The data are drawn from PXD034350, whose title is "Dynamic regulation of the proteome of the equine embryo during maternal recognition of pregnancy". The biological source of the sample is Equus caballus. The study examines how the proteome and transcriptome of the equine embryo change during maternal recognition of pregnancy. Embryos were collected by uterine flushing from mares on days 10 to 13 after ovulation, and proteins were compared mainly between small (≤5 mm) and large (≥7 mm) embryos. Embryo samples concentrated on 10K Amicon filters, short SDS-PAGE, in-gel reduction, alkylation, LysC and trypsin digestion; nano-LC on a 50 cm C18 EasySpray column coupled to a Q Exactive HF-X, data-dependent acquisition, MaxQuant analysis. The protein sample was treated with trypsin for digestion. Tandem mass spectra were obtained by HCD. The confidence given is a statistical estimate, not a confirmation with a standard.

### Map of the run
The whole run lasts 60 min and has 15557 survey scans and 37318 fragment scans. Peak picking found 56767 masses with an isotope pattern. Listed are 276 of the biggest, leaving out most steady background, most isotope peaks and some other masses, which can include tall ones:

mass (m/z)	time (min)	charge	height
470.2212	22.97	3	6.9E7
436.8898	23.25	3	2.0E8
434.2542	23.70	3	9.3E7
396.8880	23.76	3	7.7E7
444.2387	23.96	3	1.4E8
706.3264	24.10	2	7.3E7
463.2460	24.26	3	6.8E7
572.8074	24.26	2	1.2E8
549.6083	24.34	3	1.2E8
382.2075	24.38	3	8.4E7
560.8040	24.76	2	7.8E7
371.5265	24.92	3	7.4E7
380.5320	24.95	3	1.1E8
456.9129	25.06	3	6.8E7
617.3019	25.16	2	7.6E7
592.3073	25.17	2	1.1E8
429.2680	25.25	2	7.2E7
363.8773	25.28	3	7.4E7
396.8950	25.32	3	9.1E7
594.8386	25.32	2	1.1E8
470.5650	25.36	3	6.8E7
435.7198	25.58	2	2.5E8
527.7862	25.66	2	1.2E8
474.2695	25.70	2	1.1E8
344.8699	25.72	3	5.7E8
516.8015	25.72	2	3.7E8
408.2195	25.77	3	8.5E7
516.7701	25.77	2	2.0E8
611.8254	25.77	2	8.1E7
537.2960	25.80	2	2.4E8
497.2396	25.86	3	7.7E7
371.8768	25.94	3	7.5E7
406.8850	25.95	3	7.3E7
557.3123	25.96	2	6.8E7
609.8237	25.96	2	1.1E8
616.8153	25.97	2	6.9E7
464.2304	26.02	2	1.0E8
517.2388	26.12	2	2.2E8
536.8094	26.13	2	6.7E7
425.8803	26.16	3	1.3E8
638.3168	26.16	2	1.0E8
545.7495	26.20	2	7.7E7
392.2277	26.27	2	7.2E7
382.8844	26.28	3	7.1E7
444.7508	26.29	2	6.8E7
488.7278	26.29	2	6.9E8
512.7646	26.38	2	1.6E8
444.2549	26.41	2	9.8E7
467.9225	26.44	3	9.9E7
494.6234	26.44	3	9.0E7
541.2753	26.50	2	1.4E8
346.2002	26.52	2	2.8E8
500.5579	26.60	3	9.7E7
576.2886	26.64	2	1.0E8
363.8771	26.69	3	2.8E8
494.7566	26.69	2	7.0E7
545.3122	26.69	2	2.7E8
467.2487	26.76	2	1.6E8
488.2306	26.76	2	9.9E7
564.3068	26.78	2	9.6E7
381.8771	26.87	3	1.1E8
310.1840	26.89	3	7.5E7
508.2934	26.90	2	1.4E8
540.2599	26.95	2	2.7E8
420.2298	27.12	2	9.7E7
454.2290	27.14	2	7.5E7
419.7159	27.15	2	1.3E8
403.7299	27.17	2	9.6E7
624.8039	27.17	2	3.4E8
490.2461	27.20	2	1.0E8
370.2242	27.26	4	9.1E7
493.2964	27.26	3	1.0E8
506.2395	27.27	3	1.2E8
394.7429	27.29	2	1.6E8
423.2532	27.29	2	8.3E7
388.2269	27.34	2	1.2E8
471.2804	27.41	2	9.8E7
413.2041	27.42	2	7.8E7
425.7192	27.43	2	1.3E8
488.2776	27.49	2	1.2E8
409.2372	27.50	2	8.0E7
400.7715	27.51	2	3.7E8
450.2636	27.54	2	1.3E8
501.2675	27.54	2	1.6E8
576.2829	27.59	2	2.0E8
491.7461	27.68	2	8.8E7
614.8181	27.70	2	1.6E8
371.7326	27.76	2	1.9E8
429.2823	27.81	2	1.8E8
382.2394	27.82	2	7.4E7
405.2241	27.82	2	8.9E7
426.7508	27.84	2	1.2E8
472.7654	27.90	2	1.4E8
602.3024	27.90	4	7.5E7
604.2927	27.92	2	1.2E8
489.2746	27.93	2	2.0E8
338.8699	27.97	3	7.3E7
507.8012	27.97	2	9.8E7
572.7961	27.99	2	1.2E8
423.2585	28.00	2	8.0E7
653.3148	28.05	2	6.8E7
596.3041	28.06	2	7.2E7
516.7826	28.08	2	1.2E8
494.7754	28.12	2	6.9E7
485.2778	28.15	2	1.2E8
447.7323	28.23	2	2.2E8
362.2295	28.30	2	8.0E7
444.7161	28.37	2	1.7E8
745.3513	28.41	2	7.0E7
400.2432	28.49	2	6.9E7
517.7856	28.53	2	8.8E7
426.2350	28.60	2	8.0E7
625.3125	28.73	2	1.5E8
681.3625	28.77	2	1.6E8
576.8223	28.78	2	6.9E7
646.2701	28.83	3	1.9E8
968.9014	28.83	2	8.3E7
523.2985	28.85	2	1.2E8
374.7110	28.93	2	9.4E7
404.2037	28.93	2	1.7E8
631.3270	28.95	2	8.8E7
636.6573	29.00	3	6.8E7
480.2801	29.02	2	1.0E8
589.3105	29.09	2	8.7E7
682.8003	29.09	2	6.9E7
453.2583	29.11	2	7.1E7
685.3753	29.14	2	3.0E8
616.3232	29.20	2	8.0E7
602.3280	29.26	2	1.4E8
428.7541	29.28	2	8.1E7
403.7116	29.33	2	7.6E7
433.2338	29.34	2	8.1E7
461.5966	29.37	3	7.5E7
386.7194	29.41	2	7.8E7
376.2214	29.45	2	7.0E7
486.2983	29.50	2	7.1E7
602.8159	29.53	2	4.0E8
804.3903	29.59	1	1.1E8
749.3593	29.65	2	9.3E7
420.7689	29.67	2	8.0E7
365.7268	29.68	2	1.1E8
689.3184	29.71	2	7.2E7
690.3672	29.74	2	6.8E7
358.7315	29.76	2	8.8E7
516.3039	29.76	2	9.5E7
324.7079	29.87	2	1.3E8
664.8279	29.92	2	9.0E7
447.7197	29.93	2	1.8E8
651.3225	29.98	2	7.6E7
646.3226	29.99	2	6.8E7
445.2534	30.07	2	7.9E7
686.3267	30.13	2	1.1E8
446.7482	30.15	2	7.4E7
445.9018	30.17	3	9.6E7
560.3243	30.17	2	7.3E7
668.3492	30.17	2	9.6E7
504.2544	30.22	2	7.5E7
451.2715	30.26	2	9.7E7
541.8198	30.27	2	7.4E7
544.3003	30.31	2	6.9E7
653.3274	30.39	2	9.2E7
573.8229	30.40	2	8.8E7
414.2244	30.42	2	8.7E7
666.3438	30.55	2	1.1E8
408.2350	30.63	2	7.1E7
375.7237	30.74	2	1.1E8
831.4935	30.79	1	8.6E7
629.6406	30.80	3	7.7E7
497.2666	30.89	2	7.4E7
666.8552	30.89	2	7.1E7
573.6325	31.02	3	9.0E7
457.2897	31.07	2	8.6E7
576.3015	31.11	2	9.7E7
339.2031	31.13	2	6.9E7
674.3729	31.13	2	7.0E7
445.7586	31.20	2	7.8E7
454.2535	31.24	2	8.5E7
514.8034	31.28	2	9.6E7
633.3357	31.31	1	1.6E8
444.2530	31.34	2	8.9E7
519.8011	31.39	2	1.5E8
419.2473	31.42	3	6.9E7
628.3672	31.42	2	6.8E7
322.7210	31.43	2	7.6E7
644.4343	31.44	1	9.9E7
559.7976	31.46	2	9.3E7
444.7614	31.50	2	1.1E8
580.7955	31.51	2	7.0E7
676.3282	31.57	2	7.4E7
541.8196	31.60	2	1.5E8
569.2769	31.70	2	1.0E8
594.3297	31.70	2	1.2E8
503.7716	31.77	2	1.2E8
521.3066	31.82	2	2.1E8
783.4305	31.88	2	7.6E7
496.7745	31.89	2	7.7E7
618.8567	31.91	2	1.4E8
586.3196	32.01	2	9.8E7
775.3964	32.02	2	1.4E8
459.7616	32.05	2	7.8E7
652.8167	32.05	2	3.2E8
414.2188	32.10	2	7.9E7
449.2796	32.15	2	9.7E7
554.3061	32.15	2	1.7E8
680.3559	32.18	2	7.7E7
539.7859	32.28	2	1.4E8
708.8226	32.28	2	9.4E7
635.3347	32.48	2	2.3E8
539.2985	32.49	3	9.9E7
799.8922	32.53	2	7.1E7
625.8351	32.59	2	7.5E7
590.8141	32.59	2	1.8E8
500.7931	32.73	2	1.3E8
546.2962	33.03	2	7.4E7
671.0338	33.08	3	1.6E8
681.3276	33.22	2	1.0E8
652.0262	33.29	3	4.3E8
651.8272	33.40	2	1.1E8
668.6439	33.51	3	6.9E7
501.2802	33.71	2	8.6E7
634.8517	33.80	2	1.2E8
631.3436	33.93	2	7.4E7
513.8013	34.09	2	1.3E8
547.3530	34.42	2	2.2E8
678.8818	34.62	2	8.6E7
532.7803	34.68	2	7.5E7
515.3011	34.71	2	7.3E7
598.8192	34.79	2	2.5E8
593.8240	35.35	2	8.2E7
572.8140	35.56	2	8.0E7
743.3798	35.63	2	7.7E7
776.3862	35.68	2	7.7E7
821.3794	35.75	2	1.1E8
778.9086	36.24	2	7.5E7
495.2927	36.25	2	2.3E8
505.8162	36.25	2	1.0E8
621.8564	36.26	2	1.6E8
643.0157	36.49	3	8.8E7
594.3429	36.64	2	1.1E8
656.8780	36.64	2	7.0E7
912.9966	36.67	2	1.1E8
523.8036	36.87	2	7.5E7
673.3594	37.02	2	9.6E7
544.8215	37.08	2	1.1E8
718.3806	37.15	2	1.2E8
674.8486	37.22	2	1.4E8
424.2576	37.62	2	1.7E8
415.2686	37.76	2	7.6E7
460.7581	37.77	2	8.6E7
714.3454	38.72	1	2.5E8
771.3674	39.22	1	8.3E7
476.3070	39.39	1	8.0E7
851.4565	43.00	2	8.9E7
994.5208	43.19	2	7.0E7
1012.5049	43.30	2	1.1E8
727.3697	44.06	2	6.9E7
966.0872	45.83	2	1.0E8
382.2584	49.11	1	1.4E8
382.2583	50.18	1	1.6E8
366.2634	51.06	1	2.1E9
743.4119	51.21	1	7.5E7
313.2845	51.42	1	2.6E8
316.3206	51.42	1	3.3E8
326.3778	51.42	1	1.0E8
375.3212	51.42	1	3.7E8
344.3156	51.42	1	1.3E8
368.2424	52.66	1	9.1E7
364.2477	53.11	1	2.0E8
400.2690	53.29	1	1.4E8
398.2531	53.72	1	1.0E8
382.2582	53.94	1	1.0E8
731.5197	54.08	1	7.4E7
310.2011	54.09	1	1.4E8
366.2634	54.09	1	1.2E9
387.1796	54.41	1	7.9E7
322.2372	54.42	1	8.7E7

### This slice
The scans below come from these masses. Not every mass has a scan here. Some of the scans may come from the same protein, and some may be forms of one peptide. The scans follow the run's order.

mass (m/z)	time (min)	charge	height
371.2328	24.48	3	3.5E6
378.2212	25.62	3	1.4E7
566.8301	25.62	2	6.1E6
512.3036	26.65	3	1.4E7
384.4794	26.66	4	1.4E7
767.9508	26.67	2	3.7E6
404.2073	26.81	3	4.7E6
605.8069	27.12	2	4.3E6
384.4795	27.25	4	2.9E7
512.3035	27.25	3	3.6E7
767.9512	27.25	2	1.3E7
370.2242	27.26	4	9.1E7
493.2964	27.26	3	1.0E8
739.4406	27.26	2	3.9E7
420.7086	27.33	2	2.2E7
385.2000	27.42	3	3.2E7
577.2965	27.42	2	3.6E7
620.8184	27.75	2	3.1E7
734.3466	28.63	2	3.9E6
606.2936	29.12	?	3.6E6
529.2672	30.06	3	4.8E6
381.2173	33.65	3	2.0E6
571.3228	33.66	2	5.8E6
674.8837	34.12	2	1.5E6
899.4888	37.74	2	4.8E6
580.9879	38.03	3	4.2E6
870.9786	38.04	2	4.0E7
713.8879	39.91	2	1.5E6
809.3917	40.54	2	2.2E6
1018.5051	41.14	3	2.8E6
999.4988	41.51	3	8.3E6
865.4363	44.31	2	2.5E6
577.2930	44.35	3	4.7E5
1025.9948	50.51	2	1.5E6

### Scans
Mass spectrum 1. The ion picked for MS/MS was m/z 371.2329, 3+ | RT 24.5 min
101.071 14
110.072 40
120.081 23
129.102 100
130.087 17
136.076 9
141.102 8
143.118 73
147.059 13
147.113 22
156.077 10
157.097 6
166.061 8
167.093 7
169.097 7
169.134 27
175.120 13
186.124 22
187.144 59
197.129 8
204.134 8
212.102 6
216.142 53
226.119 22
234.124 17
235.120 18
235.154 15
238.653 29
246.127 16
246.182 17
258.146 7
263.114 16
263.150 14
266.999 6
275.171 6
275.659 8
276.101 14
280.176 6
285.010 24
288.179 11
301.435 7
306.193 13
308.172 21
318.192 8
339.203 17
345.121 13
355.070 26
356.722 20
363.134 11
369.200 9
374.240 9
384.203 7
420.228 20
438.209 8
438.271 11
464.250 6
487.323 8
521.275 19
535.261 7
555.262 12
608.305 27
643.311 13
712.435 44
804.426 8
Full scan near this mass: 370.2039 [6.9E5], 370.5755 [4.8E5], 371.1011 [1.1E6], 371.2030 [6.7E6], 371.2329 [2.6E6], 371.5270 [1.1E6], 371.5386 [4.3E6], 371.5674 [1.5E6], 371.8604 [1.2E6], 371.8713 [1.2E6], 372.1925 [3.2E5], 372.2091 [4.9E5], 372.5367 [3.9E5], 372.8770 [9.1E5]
Leading candidate: KPIASQIQVK
Reliability: likely
Other candidates: none found
Protein: F-box protein 24 (FBXO24, A0A5F5PFZ3), if the peptide is right
Peak annotations: 129.10: y1-H2O, 147.11: y1, 246.18: y2, 130.09: y1-NH3, 101.07: imm. Q, 374.24: y3, 487.32: y4, 197.13: b4-NH3++

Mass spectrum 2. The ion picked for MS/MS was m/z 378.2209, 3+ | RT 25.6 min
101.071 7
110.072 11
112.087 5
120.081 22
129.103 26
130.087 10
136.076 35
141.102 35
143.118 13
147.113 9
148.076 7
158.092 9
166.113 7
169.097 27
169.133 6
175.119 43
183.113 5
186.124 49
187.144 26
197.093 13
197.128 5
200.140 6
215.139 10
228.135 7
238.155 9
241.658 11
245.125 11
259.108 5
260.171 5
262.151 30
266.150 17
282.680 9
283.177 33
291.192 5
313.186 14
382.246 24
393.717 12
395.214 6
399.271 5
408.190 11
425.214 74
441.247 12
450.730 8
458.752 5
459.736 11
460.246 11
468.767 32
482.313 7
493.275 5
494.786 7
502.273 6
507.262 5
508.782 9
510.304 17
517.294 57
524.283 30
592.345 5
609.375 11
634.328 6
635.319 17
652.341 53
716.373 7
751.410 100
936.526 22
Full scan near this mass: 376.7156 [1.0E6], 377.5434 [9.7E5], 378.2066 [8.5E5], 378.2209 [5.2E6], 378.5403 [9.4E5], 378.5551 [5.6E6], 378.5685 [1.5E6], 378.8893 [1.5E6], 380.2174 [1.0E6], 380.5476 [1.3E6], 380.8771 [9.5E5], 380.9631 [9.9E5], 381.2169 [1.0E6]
Leading candidate: VPK[Carbamidomethyl]VQVYSR
Reliability: probable
Other candidates: none found
Protein: Beta-2-microglobulin (B2M, P30441)
Peak annotations: 751.41: y6, 425.21: y3, 517.29: y8++, 652.34: y5, 175.12: y1, 136.08: imm. Y, 283.18: int PK[Carbamidomethyl], 468.77: y7++, 524.28: y4, 262.15: y2, 382.25: b3, 936.53: y7, 635.32: y5-NH3, 510.30: int PK[Carbamidomethyl]VQ, 609.38: b5, 245.13: y2-NH3, 408.19: y3-NH3, 508.78: y8-NH3++, 158.09: y1-NH3, 101.07: imm. Q, 228.14: int VQ, 169.13: a2, 634.33: y5-H2O, 200.14: int VQ-CO, 197.13: b2, 507.26: y4-NH3, 112.09: imm. R-NH3, 183.11: b3-NH3++, 592.35: b5-NH3

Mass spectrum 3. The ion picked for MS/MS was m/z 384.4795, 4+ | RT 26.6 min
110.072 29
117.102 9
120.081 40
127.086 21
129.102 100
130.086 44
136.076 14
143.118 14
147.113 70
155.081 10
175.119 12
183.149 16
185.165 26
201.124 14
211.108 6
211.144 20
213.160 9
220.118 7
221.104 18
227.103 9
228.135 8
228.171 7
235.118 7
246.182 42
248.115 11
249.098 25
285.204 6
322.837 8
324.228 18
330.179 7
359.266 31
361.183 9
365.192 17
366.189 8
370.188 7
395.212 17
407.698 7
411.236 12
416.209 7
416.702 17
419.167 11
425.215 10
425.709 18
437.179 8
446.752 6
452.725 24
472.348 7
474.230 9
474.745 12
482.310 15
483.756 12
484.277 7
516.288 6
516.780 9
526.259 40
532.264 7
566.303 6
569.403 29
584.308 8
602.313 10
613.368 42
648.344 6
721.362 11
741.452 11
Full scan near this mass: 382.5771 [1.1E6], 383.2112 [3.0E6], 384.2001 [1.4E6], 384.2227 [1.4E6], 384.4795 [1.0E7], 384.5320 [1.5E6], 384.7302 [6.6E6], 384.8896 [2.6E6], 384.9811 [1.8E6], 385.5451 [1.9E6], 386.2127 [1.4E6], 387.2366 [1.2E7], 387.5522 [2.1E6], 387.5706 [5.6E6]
Leading candidate: VQHSTLKD[Carbamidomethyl]PLIVK
Reliability: likely
Other candidates: none found
Protein: Beta-2-microglobulin (B2M, P30441), if the peptide is right
Peak annotations: 129.10: y1-H2O, 147.11: y1, 130.09: y1-NH3, 246.18: y2, 359.27: y3, 110.07: imm. H, 569.40: y5, 324.23: int PLI, 365.19: b3, 483.76: b8++, 474.75: b8-H2O++, 741.45: y6, 228.14: b2, 322.84: b8+++, 228.17: y2-H2O, 472.35: y4, 648.34: b6-H2O, 285.20: y5++, 211.11: b2-NH3

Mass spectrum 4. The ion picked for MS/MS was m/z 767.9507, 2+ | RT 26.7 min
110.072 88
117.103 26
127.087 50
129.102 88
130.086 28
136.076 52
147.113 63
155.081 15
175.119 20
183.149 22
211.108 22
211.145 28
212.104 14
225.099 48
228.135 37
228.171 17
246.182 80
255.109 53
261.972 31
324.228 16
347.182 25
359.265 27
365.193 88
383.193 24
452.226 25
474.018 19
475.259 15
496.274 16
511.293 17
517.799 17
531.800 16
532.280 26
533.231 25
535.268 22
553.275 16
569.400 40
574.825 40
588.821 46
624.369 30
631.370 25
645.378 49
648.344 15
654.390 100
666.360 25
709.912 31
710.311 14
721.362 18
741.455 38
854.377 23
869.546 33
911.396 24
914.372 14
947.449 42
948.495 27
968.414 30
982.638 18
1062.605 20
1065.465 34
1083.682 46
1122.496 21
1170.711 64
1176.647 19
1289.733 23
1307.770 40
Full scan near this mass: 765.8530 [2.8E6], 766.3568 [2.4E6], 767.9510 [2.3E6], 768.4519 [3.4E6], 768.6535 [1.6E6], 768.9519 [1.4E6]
Leading candidate: VQHSTLKD[Carbamidomethyl]PLIVK
Reliability: probable
Other candidates: none found
Protein: Beta-2-microglobulin (B2M, P30441)
Peak annotations: 654.39: y11++, 110.07: imm. H, 129.10: y1-H2O, 365.19: b3, 246.18: y2, 1170.71: y10, 147.11: y1, 645.38: y11-H2O++, 225.10: int HS, 588.82: b10++, 1083.68: y9, 1307.77: y11, 569.40: y5, 741.46: y6, 228.14: b2, 869.55: y7, 709.91: y12-NH3++, 130.09: y1-NH3, 211.15: int PL, 359.27: y3, 948.50: b8-H2O, 532.28: b9++, 666.36: b6, 347.18: b3-H2O, 452.23: b4, 383.19: int D[Carbamidomethyl]PL, 1289.73: b11, 211.11: b2-NH3, 535.27: b5-H2O, 183.15: int PL-CO, 1176.65: b10, 982.64: y8, 228.17: y2-H2O, 496.27: int D[Carbamidomethyl]PLI, 324.23: int PLI, 553.28: b5, 648.34: b6-H2O

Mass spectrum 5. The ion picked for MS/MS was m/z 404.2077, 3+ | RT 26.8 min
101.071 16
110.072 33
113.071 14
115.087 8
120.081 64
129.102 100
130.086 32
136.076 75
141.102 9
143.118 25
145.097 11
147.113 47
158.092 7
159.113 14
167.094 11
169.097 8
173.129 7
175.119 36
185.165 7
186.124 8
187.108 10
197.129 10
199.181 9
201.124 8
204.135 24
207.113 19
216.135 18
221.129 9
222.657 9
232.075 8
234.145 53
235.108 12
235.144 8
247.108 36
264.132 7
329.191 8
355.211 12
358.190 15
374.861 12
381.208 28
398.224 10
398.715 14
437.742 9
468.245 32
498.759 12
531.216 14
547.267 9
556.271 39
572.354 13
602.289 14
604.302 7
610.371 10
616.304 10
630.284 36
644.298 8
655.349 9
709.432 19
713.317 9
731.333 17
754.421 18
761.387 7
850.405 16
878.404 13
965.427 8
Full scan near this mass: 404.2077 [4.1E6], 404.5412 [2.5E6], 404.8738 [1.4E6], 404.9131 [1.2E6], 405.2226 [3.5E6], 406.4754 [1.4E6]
Leading candidate: VDRSD[Carbamidomethyl]LSFSK
Reliability: likely
Other candidates: VD[Carbamidomethyl]RSDLSFSK - unlikely
The peaks do not settle the modification site.
Protein: Beta-2-microglobulin (B2M, P30441), if the peptide is right
Peak annotations for the first candidate: 129.10: y1-H2O, 120.08: imm. F, 234.15: y2, 147.11: y1, 556.27: y9++, 630.28: b5, 468.25: y4, 130.09: y1-NH3, 216.14: y2-H2O, 531.22: int DRSD[Carbamidomethyl], 602.29: a5, 498.76: y8++, 187.11: a2, 547.27: y9-H2O++

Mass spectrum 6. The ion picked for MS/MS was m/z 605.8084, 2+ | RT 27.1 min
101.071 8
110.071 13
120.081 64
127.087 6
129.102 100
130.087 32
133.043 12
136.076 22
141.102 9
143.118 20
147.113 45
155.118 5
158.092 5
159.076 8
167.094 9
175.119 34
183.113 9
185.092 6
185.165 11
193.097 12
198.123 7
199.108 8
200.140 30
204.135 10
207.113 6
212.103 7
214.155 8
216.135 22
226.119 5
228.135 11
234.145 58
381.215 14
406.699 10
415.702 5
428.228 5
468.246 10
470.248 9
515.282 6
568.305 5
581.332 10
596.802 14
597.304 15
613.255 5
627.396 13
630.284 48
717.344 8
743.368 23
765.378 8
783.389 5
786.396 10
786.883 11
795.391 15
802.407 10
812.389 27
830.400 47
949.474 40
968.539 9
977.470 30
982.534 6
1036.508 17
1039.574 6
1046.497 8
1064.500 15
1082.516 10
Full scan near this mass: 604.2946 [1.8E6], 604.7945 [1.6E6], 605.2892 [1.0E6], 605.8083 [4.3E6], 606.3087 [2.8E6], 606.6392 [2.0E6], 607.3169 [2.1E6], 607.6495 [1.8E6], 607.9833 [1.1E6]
Leading candidate: [Carbamidomethyl]-VDRSDLSFSK
Reliability: possible
Other candidates: VD[Carbamidomethyl]RSDLSFSK - unlikely
The peaks do not settle the modification site.
Protein: Beta-2-microglobulin (B2M, P30441), if the peptide is right
Peak annotations for the first candidate: 129.10: a1, 120.08: imm. F, 234.15: y2, 630.28: b5, 830.40: b7, 147.11: y1, 949.47: a8, 130.09: y1-NH3, 977.47: b8, 812.39: b7-H2O, 743.37: b6, 216.14: y2-H2O, 1036.51: y9-H2O, 597.30: precursor-H2O++ isotope, 1064.50: b9, 596.80: precursor-H2O++, 381.22: y3, 581.33: y5, 406.70: b7-H2O++, 802.41: a7, 468.25: y4, 470.25: y8++, 765.38: y7-H2O, 1046.50: b9-H2O, 428.23: b3, 415.70: b7++, 613.26: b5-NH3, 783.39: y7

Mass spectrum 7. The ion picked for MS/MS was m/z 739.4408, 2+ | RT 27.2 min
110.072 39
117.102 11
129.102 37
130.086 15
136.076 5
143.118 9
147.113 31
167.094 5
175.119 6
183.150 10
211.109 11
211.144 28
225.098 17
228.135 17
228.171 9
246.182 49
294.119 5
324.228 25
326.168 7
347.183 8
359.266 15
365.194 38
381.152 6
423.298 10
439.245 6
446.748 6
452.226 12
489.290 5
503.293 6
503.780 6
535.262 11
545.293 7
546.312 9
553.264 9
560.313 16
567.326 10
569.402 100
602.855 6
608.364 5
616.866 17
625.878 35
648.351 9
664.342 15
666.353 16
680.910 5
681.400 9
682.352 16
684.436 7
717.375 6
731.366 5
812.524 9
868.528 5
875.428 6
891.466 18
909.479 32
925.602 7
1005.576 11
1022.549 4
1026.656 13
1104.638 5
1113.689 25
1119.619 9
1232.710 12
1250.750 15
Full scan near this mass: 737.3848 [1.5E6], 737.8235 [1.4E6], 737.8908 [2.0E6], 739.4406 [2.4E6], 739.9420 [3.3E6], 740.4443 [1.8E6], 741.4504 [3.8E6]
Relative to scan 4, the neutral mass is about 57.02 Da lighter. Recurring here: that scan's b2, b3, b4, b6, y1, y2, y3 and y5. Moved by the same mass, divided by the ion's charge: scan 4's b10 to 1119.62, b10++ to 560.31, b11 to 1232.71, y6 to 684.44, y7 to 812.52.
Leading candidate: VQHSTLKDPLIVK
Reliability: confident
Other candidates: none found
Protein: Beta-2-microglobulin (B2M, P30441)
Peak annotations: 569.40: y5, 246.18: y2, 110.07: imm. H, 365.19: b3, 129.10: y1-H2O, 625.88: y11++, 909.48: b8, 147.11: y1, 211.14: int PL, 324.23: int PLI, 1113.69: y10, 891.47: b8-H2O, 225.10: int HS, 228.14: b2, 666.35: b6, 560.31: b10++, 1250.75: y11, 359.27: y3, 130.09: y1-NH3, 1026.66: y9, 452.23: b4, 1232.71: b11, 211.11: b2-NH3, 535.26: b5-H2O, 183.15: int PL-CO, 423.30: int PLIV, 228.17: y2-H2O, 812.52: y7, 1119.62: b10, 681.40: y12-NH3++, 648.35: b6-H2O, 347.18: b3-H2O, 925.60: y8, 684.44: y6

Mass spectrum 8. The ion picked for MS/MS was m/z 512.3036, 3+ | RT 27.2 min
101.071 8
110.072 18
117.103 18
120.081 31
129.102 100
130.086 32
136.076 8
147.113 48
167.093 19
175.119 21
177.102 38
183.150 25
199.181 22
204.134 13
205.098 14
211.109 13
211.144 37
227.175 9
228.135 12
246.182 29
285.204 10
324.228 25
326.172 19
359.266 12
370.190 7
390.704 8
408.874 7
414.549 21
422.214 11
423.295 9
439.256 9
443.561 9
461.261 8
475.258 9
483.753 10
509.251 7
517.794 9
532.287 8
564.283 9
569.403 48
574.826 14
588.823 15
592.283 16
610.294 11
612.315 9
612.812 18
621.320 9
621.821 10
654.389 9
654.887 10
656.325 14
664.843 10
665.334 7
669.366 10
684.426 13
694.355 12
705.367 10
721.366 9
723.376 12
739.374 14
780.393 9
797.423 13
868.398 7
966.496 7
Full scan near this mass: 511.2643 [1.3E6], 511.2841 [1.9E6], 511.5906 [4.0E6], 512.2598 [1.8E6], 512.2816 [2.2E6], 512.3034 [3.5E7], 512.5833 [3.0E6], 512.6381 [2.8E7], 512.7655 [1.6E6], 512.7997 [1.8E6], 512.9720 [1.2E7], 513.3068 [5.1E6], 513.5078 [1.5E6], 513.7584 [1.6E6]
Same neutral mass as scan 4, at another charge. A modification may sit on another residue here, which would move the fragments between the two sites. Recurring here: scan 4's b2, b9++, b10++, y1, y2, y3, y5 and y11++.
Leading candidate: VQH[Carbamidomethyl]STLKDPLIVK
Reliability: probable
Other candidates: none found
Protein: Beta-2-microglobulin (B2M, P30441)
Peak annotations: 129.10: y1-H2O, 147.11: y1, 569.40: y5, 130.09: y1-NH3, 246.18: y2, 324.23: int PLI, 326.17: int DPL, 110.07: imm. H, 592.28: b5-H2O, 588.82: b10++, 684.43: y6, 211.11: b2-NH3, 359.27: y3, 228.14: b2, 723.38: b6, 610.29: b5, 422.21: b3, 483.75: b8++, 705.37: b6-H2O, 654.89: y11++ isotope, 285.20: y5++, 439.26: int DPLI, 654.39: y11++, 423.30: int PLIV, 101.07: imm. Q, 532.29: b9++, 966.50: b8, 509.25: b4

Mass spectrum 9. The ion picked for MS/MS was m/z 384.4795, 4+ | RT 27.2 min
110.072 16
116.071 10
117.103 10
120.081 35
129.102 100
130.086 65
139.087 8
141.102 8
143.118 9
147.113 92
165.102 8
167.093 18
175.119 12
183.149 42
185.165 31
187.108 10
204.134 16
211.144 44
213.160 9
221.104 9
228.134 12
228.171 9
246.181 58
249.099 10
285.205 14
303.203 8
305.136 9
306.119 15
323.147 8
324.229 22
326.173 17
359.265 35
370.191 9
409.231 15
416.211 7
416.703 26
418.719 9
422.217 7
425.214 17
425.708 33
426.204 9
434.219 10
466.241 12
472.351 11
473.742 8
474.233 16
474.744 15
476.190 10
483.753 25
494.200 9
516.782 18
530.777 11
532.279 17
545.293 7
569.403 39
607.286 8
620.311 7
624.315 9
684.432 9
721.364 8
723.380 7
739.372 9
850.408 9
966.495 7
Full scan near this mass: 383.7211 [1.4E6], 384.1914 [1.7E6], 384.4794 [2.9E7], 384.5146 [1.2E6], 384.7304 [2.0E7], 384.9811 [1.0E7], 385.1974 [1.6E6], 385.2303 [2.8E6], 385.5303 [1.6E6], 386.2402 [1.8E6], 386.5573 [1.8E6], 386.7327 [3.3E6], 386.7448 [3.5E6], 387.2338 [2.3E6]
Leading candidate: VQH[Carbamidomethyl]STLKDPLIVK
Reliability: possible
Other candidates: [Carbamidomethyl]-VQHSTLKDPLIVK - unlikely
The peaks do not settle the modification site.
Protein: Beta-2-microglobulin (B2M, P30441), if the peptide is right
Peak annotations for the first candidate: 129.10: y1-H2O, 147.11: y1, 130.09: y1-NH3, 246.18: y2, 569.40: y5, 359.27: y3, 483.75: b8++, 324.23: int PLI, 532.28: b9++, 326.17: int DPL, 110.07: imm. H, 474.74: b8-H2O++, 285.21: y5++, 228.13: b2, 472.35: y4, 684.43: y6, 228.17: y2-H2O, 422.22: b3, 723.38: b6, 966.50: b8

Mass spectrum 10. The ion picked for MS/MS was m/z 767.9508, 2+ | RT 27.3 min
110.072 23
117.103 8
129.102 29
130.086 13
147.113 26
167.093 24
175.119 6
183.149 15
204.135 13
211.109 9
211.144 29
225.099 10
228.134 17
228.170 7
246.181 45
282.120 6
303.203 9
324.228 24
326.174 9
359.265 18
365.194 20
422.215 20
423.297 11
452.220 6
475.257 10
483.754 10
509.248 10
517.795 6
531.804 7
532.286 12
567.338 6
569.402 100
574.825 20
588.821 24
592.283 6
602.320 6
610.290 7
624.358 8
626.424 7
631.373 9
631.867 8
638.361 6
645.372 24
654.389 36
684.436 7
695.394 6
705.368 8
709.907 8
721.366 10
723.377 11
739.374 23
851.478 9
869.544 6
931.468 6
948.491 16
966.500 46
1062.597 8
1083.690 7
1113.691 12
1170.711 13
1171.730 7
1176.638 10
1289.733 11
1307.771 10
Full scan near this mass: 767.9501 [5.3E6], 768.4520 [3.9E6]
Leading candidate: unassigned

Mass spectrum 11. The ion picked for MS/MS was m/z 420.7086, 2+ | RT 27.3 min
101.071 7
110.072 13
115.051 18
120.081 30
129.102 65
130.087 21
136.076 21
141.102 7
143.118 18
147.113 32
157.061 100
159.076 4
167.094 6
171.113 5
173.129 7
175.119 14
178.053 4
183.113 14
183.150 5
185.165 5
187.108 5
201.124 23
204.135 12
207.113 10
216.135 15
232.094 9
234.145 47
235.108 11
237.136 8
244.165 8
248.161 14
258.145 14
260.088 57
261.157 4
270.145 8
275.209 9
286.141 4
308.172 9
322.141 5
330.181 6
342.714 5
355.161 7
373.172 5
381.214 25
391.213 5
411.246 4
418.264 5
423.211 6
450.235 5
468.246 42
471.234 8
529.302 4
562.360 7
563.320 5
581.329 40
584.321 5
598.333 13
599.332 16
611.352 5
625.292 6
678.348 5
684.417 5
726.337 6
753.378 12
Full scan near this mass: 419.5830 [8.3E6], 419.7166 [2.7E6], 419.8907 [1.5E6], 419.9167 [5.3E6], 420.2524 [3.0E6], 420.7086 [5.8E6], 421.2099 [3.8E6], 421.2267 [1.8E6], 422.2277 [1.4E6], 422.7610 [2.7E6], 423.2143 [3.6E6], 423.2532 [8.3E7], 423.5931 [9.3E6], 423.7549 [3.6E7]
Leading candidate: SD[Carbamidomethyl]LSFSK
Reliability: likely
Other candidates: [Carbamidomethyl]-SDLSFSK - unlikely
The peaks do not settle the modification site.
Protein: Beta-2-microglobulin (B2M, P30441)
Peak annotations for the first candidate: 129.10: y1-H2O, 260.09: b2, 234.15: y2, 468.25: y4, 581.33: y5, 147.11: y1, 120.08: imm. F, 381.21: y3, 130.09: y1-NH3, 216.14: y2-H2O, 753.38: y6, 232.09: a2, 355.16: b3-H2O, 563.32: y5-H2O, 322.14: int SFS, 373.17: b3, 450.24: y4-H2O

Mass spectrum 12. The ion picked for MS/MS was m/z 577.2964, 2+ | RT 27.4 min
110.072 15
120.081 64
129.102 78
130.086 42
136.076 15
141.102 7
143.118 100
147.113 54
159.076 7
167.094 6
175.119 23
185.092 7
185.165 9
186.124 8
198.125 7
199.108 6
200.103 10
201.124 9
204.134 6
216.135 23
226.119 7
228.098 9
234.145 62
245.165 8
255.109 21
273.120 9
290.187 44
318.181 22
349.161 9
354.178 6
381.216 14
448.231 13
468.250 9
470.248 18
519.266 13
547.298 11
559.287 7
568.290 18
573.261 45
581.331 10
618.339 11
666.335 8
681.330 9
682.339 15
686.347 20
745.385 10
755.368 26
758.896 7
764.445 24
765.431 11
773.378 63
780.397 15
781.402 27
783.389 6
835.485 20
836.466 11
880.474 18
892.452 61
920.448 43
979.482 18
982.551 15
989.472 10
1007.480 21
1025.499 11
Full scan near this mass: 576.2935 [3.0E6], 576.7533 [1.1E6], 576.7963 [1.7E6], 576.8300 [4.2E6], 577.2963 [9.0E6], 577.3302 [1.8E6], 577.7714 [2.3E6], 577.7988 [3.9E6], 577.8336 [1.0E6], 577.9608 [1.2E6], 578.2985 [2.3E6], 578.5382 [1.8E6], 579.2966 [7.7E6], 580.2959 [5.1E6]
Leading candidate: VDRSDLSFSK
Reliability: confident
Other candidates: none found
Protein: Beta-2-microglobulin (B2M, P30441)
Peak annotations: 129.10: y1-H2O, 120.08: imm. F, 773.38: b7, 234.15: y2, 892.45: a8, 147.11: y1, 573.26: b5, 920.45: b8, 130.09: y1-NH3, 755.37: b7-H2O, 216.14: y2-H2O, 1007.48: b9, 686.35: b6, 979.48: a9, 568.29: precursor-H2O++, 470.25: y8++, 381.22: y3, 581.33: y5, 745.39: a7, 989.47: b9-H2O, 201.12: int LS, 468.25: y4, 783.39: y7, 354.18: b3-NH3

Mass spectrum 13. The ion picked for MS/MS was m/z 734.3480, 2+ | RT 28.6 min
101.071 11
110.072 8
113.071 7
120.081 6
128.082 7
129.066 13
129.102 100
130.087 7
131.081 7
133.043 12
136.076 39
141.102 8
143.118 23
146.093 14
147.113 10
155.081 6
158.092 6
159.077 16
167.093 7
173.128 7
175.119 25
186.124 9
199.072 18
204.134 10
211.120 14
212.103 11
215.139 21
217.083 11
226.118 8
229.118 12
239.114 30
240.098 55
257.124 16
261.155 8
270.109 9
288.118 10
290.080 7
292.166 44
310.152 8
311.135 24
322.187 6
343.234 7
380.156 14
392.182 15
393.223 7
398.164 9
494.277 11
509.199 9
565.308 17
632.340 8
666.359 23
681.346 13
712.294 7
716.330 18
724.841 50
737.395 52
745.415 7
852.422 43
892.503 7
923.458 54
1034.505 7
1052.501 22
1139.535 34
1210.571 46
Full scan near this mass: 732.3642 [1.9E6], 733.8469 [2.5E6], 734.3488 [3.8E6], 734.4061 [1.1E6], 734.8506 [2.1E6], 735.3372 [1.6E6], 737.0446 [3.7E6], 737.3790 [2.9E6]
Leading candidate: QQASEADATATAFR isolated at M+1
Reliability: confident
Other candidates: none found
Protein: Galactose-1-phosphate uridylyltransferase (GALT, A0A9L0SEX3)
Peak annotations: 240.10: b2-NH3, 923.46: y9, 737.40: y7, 724.84: precursor-H2O++, 1210.57: y12, 852.42: y8, 1139.54: y11, 239.11: b2-H2O, 175.12: y1, 311.14: b3-NH3, 666.36: y6, 1052.50: y10, 199.07: int SE-H2O, 565.31: y5, 257.12: b2, 159.08: int AS, 101.07: a1, 217.08: int SE, 494.28: y4, 288.12: int ASE, 270.11: int ASE-H2O, 398.16: b4-NH3, 310.15: b3-H2O, 393.22: y3, 712.29: b7-H2O, 131.08: int AS-CO, 158.09: y1-NH3, 322.19: y2, 120.08: imm. F

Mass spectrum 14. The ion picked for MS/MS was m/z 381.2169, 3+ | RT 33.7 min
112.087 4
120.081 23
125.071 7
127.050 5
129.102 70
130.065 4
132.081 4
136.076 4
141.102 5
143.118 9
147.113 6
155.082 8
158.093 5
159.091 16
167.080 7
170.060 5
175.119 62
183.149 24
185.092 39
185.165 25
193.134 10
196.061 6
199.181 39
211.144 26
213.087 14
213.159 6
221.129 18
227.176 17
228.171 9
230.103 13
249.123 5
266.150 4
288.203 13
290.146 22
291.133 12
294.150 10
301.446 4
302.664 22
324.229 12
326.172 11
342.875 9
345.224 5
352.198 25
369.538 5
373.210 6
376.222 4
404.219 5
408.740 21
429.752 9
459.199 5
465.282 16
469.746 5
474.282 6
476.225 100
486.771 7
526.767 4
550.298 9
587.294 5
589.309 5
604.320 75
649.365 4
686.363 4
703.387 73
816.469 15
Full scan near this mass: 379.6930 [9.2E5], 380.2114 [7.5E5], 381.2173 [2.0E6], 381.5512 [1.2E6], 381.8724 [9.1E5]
Leading candidate: DPLIVKWDR
Reliability: confident
Other candidates: none found
Protein: Beta-2-microglobulin (B2M, P30441)
Peak annotations: 476.23: y3, 604.32: y4, 703.39: y5, 175.12: y1, 199.18: int LI-CO, 185.09: a2, 211.14: int PL, 185.17: int IV-CO, 352.20: y5++, 183.15: int PL-CO, 290.15: y2, 302.66: y4++, 408.74: y6++, 227.18: int LI, 465.28: y7++, 159.09: imm. W, 816.47: y6, 213.09: b2, 230.10: y3-NH3++, 324.23: int PLI, 326.17: b3, 294.15: y4-NH3++, 342.88: y8+++, 228.17: int VK, 213.16: int IV, 459.20: y3-NH3, 587.29: y4-NH3, 158.09: y1-NH3, 686.36: y5-NH3, 112.09: imm. R-NH3

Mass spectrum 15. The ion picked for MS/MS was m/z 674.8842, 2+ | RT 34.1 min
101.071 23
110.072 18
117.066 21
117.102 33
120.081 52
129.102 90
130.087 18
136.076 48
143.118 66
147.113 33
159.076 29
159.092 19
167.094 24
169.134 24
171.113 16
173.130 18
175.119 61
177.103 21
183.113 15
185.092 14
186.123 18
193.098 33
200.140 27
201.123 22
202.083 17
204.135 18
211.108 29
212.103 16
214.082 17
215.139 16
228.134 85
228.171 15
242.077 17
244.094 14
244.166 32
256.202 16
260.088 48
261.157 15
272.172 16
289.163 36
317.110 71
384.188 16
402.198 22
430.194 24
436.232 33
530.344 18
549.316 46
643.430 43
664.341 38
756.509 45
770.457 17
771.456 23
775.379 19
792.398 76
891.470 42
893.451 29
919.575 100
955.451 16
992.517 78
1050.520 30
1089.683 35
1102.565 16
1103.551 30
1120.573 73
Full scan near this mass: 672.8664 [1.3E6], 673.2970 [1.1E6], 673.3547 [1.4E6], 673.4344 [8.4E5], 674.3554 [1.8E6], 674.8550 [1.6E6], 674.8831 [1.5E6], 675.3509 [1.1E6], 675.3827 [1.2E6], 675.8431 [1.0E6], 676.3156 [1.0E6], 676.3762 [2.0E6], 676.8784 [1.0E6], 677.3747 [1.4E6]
Leading candidate: [Carbamidomethyl]-SDGIYIINLKR
Reliability: possible
Other candidates: SD[Carbamidomethyl]GIYIINLKR - unlikely
The peaks do not settle the modification site.
Protein: Small ribosomal subunit protein uS2 (RPSA, B8K1X7), if the peptide is right
Peak annotations for the first candidate: 919.58: y7, 317.11: b3, 175.12: y1, 136.08: imm. Y, 260.09: b2, 756.51: y6, 643.43: y5, 1089.68: y9, 430.19: b4, 402.20: a4, 117.07: a1, 530.34: y4, 242.08: b2-H2O

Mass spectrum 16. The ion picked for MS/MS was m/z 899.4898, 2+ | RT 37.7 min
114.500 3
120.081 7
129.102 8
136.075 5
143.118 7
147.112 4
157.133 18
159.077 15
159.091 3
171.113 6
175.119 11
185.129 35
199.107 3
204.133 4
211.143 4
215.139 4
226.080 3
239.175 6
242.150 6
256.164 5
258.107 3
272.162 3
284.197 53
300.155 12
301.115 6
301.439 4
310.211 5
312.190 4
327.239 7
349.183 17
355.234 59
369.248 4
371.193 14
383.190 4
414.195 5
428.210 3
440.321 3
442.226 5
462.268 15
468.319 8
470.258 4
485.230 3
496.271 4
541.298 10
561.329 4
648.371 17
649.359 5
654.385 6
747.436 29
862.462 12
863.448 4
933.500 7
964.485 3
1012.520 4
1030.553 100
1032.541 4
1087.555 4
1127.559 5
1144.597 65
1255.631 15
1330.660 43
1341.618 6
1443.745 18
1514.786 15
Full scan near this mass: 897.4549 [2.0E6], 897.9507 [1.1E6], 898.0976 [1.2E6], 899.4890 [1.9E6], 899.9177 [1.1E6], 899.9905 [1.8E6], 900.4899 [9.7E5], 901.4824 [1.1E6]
Leading candidate: AIVAIE[Carbamidomethyl]NPADVSVISSR
Reliability: probable
Other candidates: none found
Protein: Small ribosomal subunit protein uS2 (RPSA, B8K1X7)
Peak annotations: 1030.55: y10, 1144.60: y11, 355.23: b4, 284.20: b3, 1330.66: y12, 185.13: b2, 747.44: y7, 157.13: a2, 1443.75: y13, 648.37: y6, 349.18: y3, 462.27: y4, 1514.79: y14, 371.19: int AIE[Carbamidomethyl], 300.16: int IE[Carbamidomethyl], 862.46: y8, 175.12: y1, 468.32: b5, 143.12: int VA-CO, 327.24: a4, 933.50: y9, 171.11: int VA, 301.12: int E[Carbamidomethyl]N, 654.39: b6, 414.20: int IE[Carbamidomethyl]N, 470.26: int VAIE[Carbamidomethyl], 383.19: int PADV, 272.16: int IE[Carbamidomethyl]-CO, 440.32: a5

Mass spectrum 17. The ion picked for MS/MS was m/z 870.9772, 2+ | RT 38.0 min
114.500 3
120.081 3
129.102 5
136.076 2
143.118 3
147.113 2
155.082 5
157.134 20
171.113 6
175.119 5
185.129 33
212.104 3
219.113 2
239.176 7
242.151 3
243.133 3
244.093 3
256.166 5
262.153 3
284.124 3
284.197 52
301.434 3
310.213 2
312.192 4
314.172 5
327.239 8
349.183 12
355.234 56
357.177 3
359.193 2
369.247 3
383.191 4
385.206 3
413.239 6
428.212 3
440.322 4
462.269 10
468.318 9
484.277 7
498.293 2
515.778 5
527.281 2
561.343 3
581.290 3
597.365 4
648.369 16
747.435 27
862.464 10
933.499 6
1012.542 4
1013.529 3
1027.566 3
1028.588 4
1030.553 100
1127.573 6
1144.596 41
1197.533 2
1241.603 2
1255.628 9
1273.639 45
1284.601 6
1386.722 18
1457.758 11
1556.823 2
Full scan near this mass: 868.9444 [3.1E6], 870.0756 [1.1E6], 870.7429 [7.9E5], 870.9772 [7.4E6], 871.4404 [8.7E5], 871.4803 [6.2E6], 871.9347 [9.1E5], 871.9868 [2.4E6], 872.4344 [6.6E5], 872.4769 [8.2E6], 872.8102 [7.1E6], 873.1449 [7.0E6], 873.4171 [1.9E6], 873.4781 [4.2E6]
Relative to scan 16, this peptide measures about 57.03 Da lighter. The peaks in common include that scan's y3, y4, y6, y7, y8, y9, y10 and y11. Shifted by that mass: that scan's b6 to 597.37, y12 to 1273.64, y13 to 1386.72, y14 to 1457.76.
Leading candidate: AIVAIENPADVSVISSR
Reliability: confident
Other candidates: none found
Protein: Small ribosomal subunit protein uS2 (RPSA, B8K1X7)
Peak annotations: 1030.55: y10, 355.23: b4, 284.20: b3, 1273.64: y12, 1144.60: y11, 185.13: b2, 747.44: y7, 157.13: a2, 1386.72: y13, 648.37: y6, 349.18: y3, 1457.76: y14, 862.46: y8, 462.27: y4, 1255.63: y12-H2O, 468.32: b5, 327.24: a4, 933.50: y9, 1127.57: y11-NH3, 171.11: int VA, 413.24: int VAIE, 175.12: y1, 515.78: y10++, 314.17: int AIE, 597.37: b6, 440.32: a5, 383.19: int PADV, 1012.54: y10-H2O, 284.12: int PAD, 243.13: int IE, 143.12: int VA-CO, 357.18: int IEN, 244.09: int EN, 212.10: int NP, 428.21: int AIEN, 262.15: y2, 1013.53: y10-NH3, 1556.82: y15

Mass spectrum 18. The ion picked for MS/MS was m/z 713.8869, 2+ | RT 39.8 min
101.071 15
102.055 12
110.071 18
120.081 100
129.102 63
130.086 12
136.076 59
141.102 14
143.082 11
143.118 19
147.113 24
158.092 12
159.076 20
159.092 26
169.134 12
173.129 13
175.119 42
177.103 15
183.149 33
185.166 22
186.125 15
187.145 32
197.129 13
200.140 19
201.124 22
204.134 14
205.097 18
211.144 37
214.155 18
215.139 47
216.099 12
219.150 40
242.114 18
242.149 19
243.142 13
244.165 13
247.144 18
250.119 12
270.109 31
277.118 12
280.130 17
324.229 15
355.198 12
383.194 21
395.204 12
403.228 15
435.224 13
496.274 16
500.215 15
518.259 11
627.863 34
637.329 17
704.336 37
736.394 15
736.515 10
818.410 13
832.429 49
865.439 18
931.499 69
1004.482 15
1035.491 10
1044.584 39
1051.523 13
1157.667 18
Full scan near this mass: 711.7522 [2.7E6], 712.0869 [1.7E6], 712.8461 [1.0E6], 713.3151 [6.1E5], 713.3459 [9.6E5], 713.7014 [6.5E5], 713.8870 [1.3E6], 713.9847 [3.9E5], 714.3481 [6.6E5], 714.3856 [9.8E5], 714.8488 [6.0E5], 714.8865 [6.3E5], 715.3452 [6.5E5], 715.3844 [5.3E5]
Leading candidate: D[Carbamidomethyl]PLIVKWDRDL
Reliability: possible
Other candidates: [Carbamidomethyl]-DPLIVKWDRDL - unlikely
The peaks do not settle the modification site.
Protein: Beta-2-microglobulin (B2M, P30441)
Peak annotations for the first candidate: 931.50: y7, 832.43: y6, 1044.58: y8, 704.34: y5, 627.86: y10++, 270.11: b2, 159.09: imm. W, 383.19: b3, 1157.67: y9, 242.11: a2, 496.27: b4, 403.23: y3, 324.23: int PLI, 355.20: a3, 518.26: y4

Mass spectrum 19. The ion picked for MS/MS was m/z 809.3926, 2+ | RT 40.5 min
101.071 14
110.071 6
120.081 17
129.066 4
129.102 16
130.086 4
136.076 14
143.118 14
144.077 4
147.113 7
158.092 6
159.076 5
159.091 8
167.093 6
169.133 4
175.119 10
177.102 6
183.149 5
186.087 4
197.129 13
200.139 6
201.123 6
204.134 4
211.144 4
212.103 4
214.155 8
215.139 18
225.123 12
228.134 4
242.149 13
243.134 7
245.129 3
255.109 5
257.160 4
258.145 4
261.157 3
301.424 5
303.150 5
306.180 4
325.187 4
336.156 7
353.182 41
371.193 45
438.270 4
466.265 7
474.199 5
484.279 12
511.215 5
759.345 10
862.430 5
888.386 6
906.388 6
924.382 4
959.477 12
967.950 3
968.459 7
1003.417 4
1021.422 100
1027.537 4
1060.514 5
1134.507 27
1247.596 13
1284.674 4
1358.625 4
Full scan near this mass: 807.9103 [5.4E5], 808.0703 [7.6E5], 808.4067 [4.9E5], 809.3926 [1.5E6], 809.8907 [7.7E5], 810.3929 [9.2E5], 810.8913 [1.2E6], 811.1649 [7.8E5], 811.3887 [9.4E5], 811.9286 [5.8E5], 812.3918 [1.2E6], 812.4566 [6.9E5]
Leading candidate: EIQILPFQRDDED
Reliability: probable
Other candidates: none found
Protein: Inositol-1-monophosphatase (IMPA1, F6T4X6)
Peak annotations: 1021.42: y8, 371.19: b3, 353.18: b3-H2O, 1134.51: y9, 215.14: a2, 120.08: imm. F, 101.07: imm. Q, 1247.60: y10, 242.15: int IQ, 225.12: b2-H2O, 484.28: b4, 759.35: int PFQRDD, 214.16: int IQ-CO, 466.27: b4-H2O, 243.13: b2, 183.15: int LP-CO, 511.22: y8++, 211.14: int LP, 1003.42: y8-H2O, 924.38: y7, 1358.63: y11-NH3, 245.13: int PF

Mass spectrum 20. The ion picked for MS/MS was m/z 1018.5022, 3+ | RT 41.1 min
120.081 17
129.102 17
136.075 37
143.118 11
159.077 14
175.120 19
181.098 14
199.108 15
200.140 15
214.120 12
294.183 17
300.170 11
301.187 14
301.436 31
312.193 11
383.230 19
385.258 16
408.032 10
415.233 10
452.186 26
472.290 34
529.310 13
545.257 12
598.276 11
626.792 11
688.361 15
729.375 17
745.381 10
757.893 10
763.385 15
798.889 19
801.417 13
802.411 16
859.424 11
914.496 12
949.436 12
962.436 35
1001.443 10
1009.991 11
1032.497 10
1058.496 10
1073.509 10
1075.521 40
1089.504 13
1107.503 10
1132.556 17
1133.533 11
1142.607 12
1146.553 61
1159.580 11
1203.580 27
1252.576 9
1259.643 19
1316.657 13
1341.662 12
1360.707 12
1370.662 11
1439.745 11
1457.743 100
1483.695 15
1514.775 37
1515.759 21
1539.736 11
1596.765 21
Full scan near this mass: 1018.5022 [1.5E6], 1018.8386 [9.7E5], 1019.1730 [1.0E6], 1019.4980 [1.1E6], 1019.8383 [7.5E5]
Leading candidate: ADHQPLTE[Carbamidomethyl]ASYVNLPTIALC[Carbamidomethyl]NTDSPLR
Reliability: probable
Other candidates: none found
Protein: Small ribosomal subunit protein uS2 (RPSA, B8K1X7)
Peak annotations: 1457.74: y13, 1146.55: y10, 1075.52: y9, 136.08: imm. Y, 962.44: y8, 472.29: y4, 452.19: b4, 1596.77: b14, 175.12: y1, 1259.64: y11, 383.23: int PTIA, 798.89: b14++, 294.18: int PLT-H2O, 729.38: y13++, 802.41: y7, 385.26: y3, 199.11: int PT, 688.36: y6, 1483.70: b13, 763.39: b7, 159.08: a2, 181.10: int PT-H2O, 1089.50: b10-H2O, 1360.71: y12, 545.26: b10-H2O++, 214.12: int VN, 949.44: b8, 626.79: b11-H2O++, 1439.75: y13-H2O, 312.19: int PLT, 1107.50: b10, 1058.50: y9-NH3, 1252.58: b11-H2O

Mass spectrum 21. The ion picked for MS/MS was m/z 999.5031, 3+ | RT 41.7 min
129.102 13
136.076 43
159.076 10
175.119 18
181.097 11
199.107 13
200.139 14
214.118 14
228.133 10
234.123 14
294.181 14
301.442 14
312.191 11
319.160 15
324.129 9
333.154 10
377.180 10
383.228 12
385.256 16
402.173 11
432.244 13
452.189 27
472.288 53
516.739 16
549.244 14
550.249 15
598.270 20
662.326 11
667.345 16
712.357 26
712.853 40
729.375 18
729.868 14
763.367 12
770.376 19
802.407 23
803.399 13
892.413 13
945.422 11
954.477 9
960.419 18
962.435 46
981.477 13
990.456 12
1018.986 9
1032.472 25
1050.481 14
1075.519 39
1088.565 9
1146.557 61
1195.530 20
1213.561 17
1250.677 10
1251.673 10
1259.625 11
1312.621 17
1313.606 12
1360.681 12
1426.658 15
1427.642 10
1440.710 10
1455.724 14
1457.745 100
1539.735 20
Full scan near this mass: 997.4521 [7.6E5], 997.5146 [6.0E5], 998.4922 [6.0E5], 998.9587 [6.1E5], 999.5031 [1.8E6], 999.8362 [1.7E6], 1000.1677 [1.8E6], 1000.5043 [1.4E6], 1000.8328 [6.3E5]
Against scan 20, this peptide measures about 57.00 Da lighter. The peaks in common include scan 20's y7, y8, y9, y10, y11, y12, y13 and y13++. Moved by the same mass, divided by the ion's charge: that scan's b14 to 1539.74, b14++ to 770.38.
Leading candidate: ADHQPLTEASYVNLPTIALC[Carbamidomethyl]NTDSPLR
Reliability: confident
Other candidates: none found
Protein: Small ribosomal subunit protein uS2 (RPSA, B8K1X7)
Peak annotations: 1457.75: y13, 1146.56: y10, 472.29: y4, 962.44: y8, 136.08: imm. Y, 1075.52: y9, 452.19: b4, 1032.47: b10-H2O, 802.41: y7, 598.27: b11-H2O++, 1539.74: b14, 1195.53: b11-H2O, 770.38: b14++, 175.12: y1, 729.38: y13++, 1312.62: b12, 1213.56: b11, 516.74: b10-H2O++, 385.26: y3, 1426.66: b13, 1050.48: b10, 294.18: int PLT-H2O, 549.24: b5, 214.12: int VN, 892.41: b8, 199.11: int PT, 1360.68: y12, 763.37: b7, 383.23: int PTIA, 1259.63: y11, 181.10: int PT-H2O, 312.19: int PLT, 945.42: y8-NH3, 662.33: b6, 377.18: int YVN, 228.13: y4-NH3++, 1440.71: y13-NH3, 159.08: a2, 324.13: b3

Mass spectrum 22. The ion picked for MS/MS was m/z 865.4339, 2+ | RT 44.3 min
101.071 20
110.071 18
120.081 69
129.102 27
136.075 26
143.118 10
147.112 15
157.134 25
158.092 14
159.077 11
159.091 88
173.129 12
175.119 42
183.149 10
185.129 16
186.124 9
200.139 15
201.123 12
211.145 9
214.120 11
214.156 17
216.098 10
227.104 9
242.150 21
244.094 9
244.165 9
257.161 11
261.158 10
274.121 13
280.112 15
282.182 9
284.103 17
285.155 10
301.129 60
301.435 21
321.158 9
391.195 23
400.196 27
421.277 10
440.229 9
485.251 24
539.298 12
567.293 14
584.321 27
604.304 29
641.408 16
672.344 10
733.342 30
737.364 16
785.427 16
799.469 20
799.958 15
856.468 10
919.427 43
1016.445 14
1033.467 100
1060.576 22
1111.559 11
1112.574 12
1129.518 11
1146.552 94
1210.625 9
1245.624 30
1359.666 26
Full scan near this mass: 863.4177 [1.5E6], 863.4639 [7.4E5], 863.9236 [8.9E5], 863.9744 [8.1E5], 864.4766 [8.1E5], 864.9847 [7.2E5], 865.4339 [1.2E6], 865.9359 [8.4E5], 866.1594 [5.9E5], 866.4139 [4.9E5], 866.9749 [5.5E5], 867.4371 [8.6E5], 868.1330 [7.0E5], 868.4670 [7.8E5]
Leading candidate: AIWNVINWENVSER
Reliability: confident
Other candidates: none found
Protein: Superoxide dismutase [Mn], mitochondrial (SOD2, Q9XS41)
Peak annotations: 1033.47: y8, 1146.55: y9, 159.09: imm. W, 301.13: int WN, 919.43: y7, 175.12: y1, 733.34: y6, 1245.62: y10, 604.30: y5, 400.20: int WNV, 584.32: b5, 1359.67: y11, 157.13: a2, 485.25: b4, 391.20: y3, 185.13: b2, 158.09: y1-NH3, 1016.45: y8-NH3, 567.29: b5-NH3, 214.12: int NV, 1129.52: y9-NH3, 216.10: int EN-CO, 244.09: int EN, 186.12: int NV-CO

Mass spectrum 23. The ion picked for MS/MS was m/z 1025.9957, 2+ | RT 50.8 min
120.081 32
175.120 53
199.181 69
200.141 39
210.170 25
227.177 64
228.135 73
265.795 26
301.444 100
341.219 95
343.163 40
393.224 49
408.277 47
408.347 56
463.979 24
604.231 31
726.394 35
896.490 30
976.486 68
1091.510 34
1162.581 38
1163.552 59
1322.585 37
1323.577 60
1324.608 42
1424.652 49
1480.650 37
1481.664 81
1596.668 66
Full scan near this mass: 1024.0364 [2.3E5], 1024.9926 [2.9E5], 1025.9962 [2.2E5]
Leading candidate: unknown

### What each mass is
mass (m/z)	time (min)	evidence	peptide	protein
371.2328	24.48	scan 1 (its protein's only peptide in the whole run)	KPIASQIQVK (uncertain)	FBXO24, if the peptide is right (rests on one peptide)
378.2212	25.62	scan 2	VPK[Carbamidomethyl]VQVYSR	B2M
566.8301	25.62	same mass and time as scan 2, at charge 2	VPK[Carbamidomethyl]VQVYSR	B2M
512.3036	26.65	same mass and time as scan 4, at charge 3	VQHSTLKD[Carbamidomethyl]PLIVK	B2M
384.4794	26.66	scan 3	VQHSTLKD[Carbamidomethyl]PLIVK (uncertain)	B2M, if the peptide is right
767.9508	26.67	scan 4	VQHSTLKD[Carbamidomethyl]PLIVK	B2M
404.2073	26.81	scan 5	VDRSD[Carbamidomethyl]LSFSK (uncertain)	B2M, if the peptide is right
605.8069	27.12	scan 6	[Carbamidomethyl]-VDRSDLSFSK (uncertain)	B2M, if the peptide is right
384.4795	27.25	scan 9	VQH[Carbamidomethyl]STLKDPLIVK (only a guess)	B2M, if the peptide is right
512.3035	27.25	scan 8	VQH[Carbamidomethyl]STLKDPLIVK	B2M
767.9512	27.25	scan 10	no label	-
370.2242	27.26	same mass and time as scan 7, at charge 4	VQHSTLKDPLIVK	B2M
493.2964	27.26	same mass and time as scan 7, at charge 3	VQHSTLKDPLIVK	B2M
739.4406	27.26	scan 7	VQHSTLKDPLIVK	B2M
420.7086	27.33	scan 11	SD[Carbamidomethyl]LSFSK (site uncertain)	B2M
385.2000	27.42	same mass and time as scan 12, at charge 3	VDRSDLSFSK	B2M
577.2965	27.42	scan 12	VDRSDLSFSK	B2M
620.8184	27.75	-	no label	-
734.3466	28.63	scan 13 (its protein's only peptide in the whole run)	QQASEADATATAFR isolated at M+1	GALT (rests on one peptide)
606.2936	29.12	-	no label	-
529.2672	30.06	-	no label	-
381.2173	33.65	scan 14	DPLIVKWDR	B2M
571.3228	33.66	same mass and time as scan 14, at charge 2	DPLIVKWDR	B2M
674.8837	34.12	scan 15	[Carbamidomethyl]-SDGIYIINLKR (only a guess)	RPSA, if the peptide is right
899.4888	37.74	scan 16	AIVAIE[Carbamidomethyl]NPADVSVISSR	RPSA
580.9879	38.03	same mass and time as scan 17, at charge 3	AIVAIENPADVSVISSR	RPSA
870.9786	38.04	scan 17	AIVAIENPADVSVISSR	RPSA
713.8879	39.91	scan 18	D[Carbamidomethyl]PLIVKWDRDL (site uncertain)	B2M
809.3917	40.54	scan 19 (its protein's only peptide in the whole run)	EIQILPFQRDDED	IMPA1 (rests on one peptide)
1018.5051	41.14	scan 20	ADHQPLTE[Carbamidomethyl]ASYVNLPTIALC[Carbamidomethyl]NTDSPLR	RPSA
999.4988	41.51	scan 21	ADHQPLTEASYVNLPTIALC[Carbamidomethyl]NTDSPLR	RPSA
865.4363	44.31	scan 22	AIWNVINWENVSER	SOD2
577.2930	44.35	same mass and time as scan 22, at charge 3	AIWNVINWENVSER	SOD2
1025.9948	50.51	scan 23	no label	-

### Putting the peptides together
- Scans 2, 4, 7, 8, 11, 12, 14 and 18: 6 peptides of Beta-2-microglobulin (B2M, P30441). These scans cover residues 24-32, 68-77 and 101-118 of its 118 residues. Scans 3, 5, 6 and 9 may belong here too.
- Scans 16, 17, 20 and 21: 2 peptides of Small ribosomal subunit protein uS2 (RPSA, B8K1X7). These scans cover residues 64-80 and 129-155 of its 295 residues. Scan 15 may belong here too.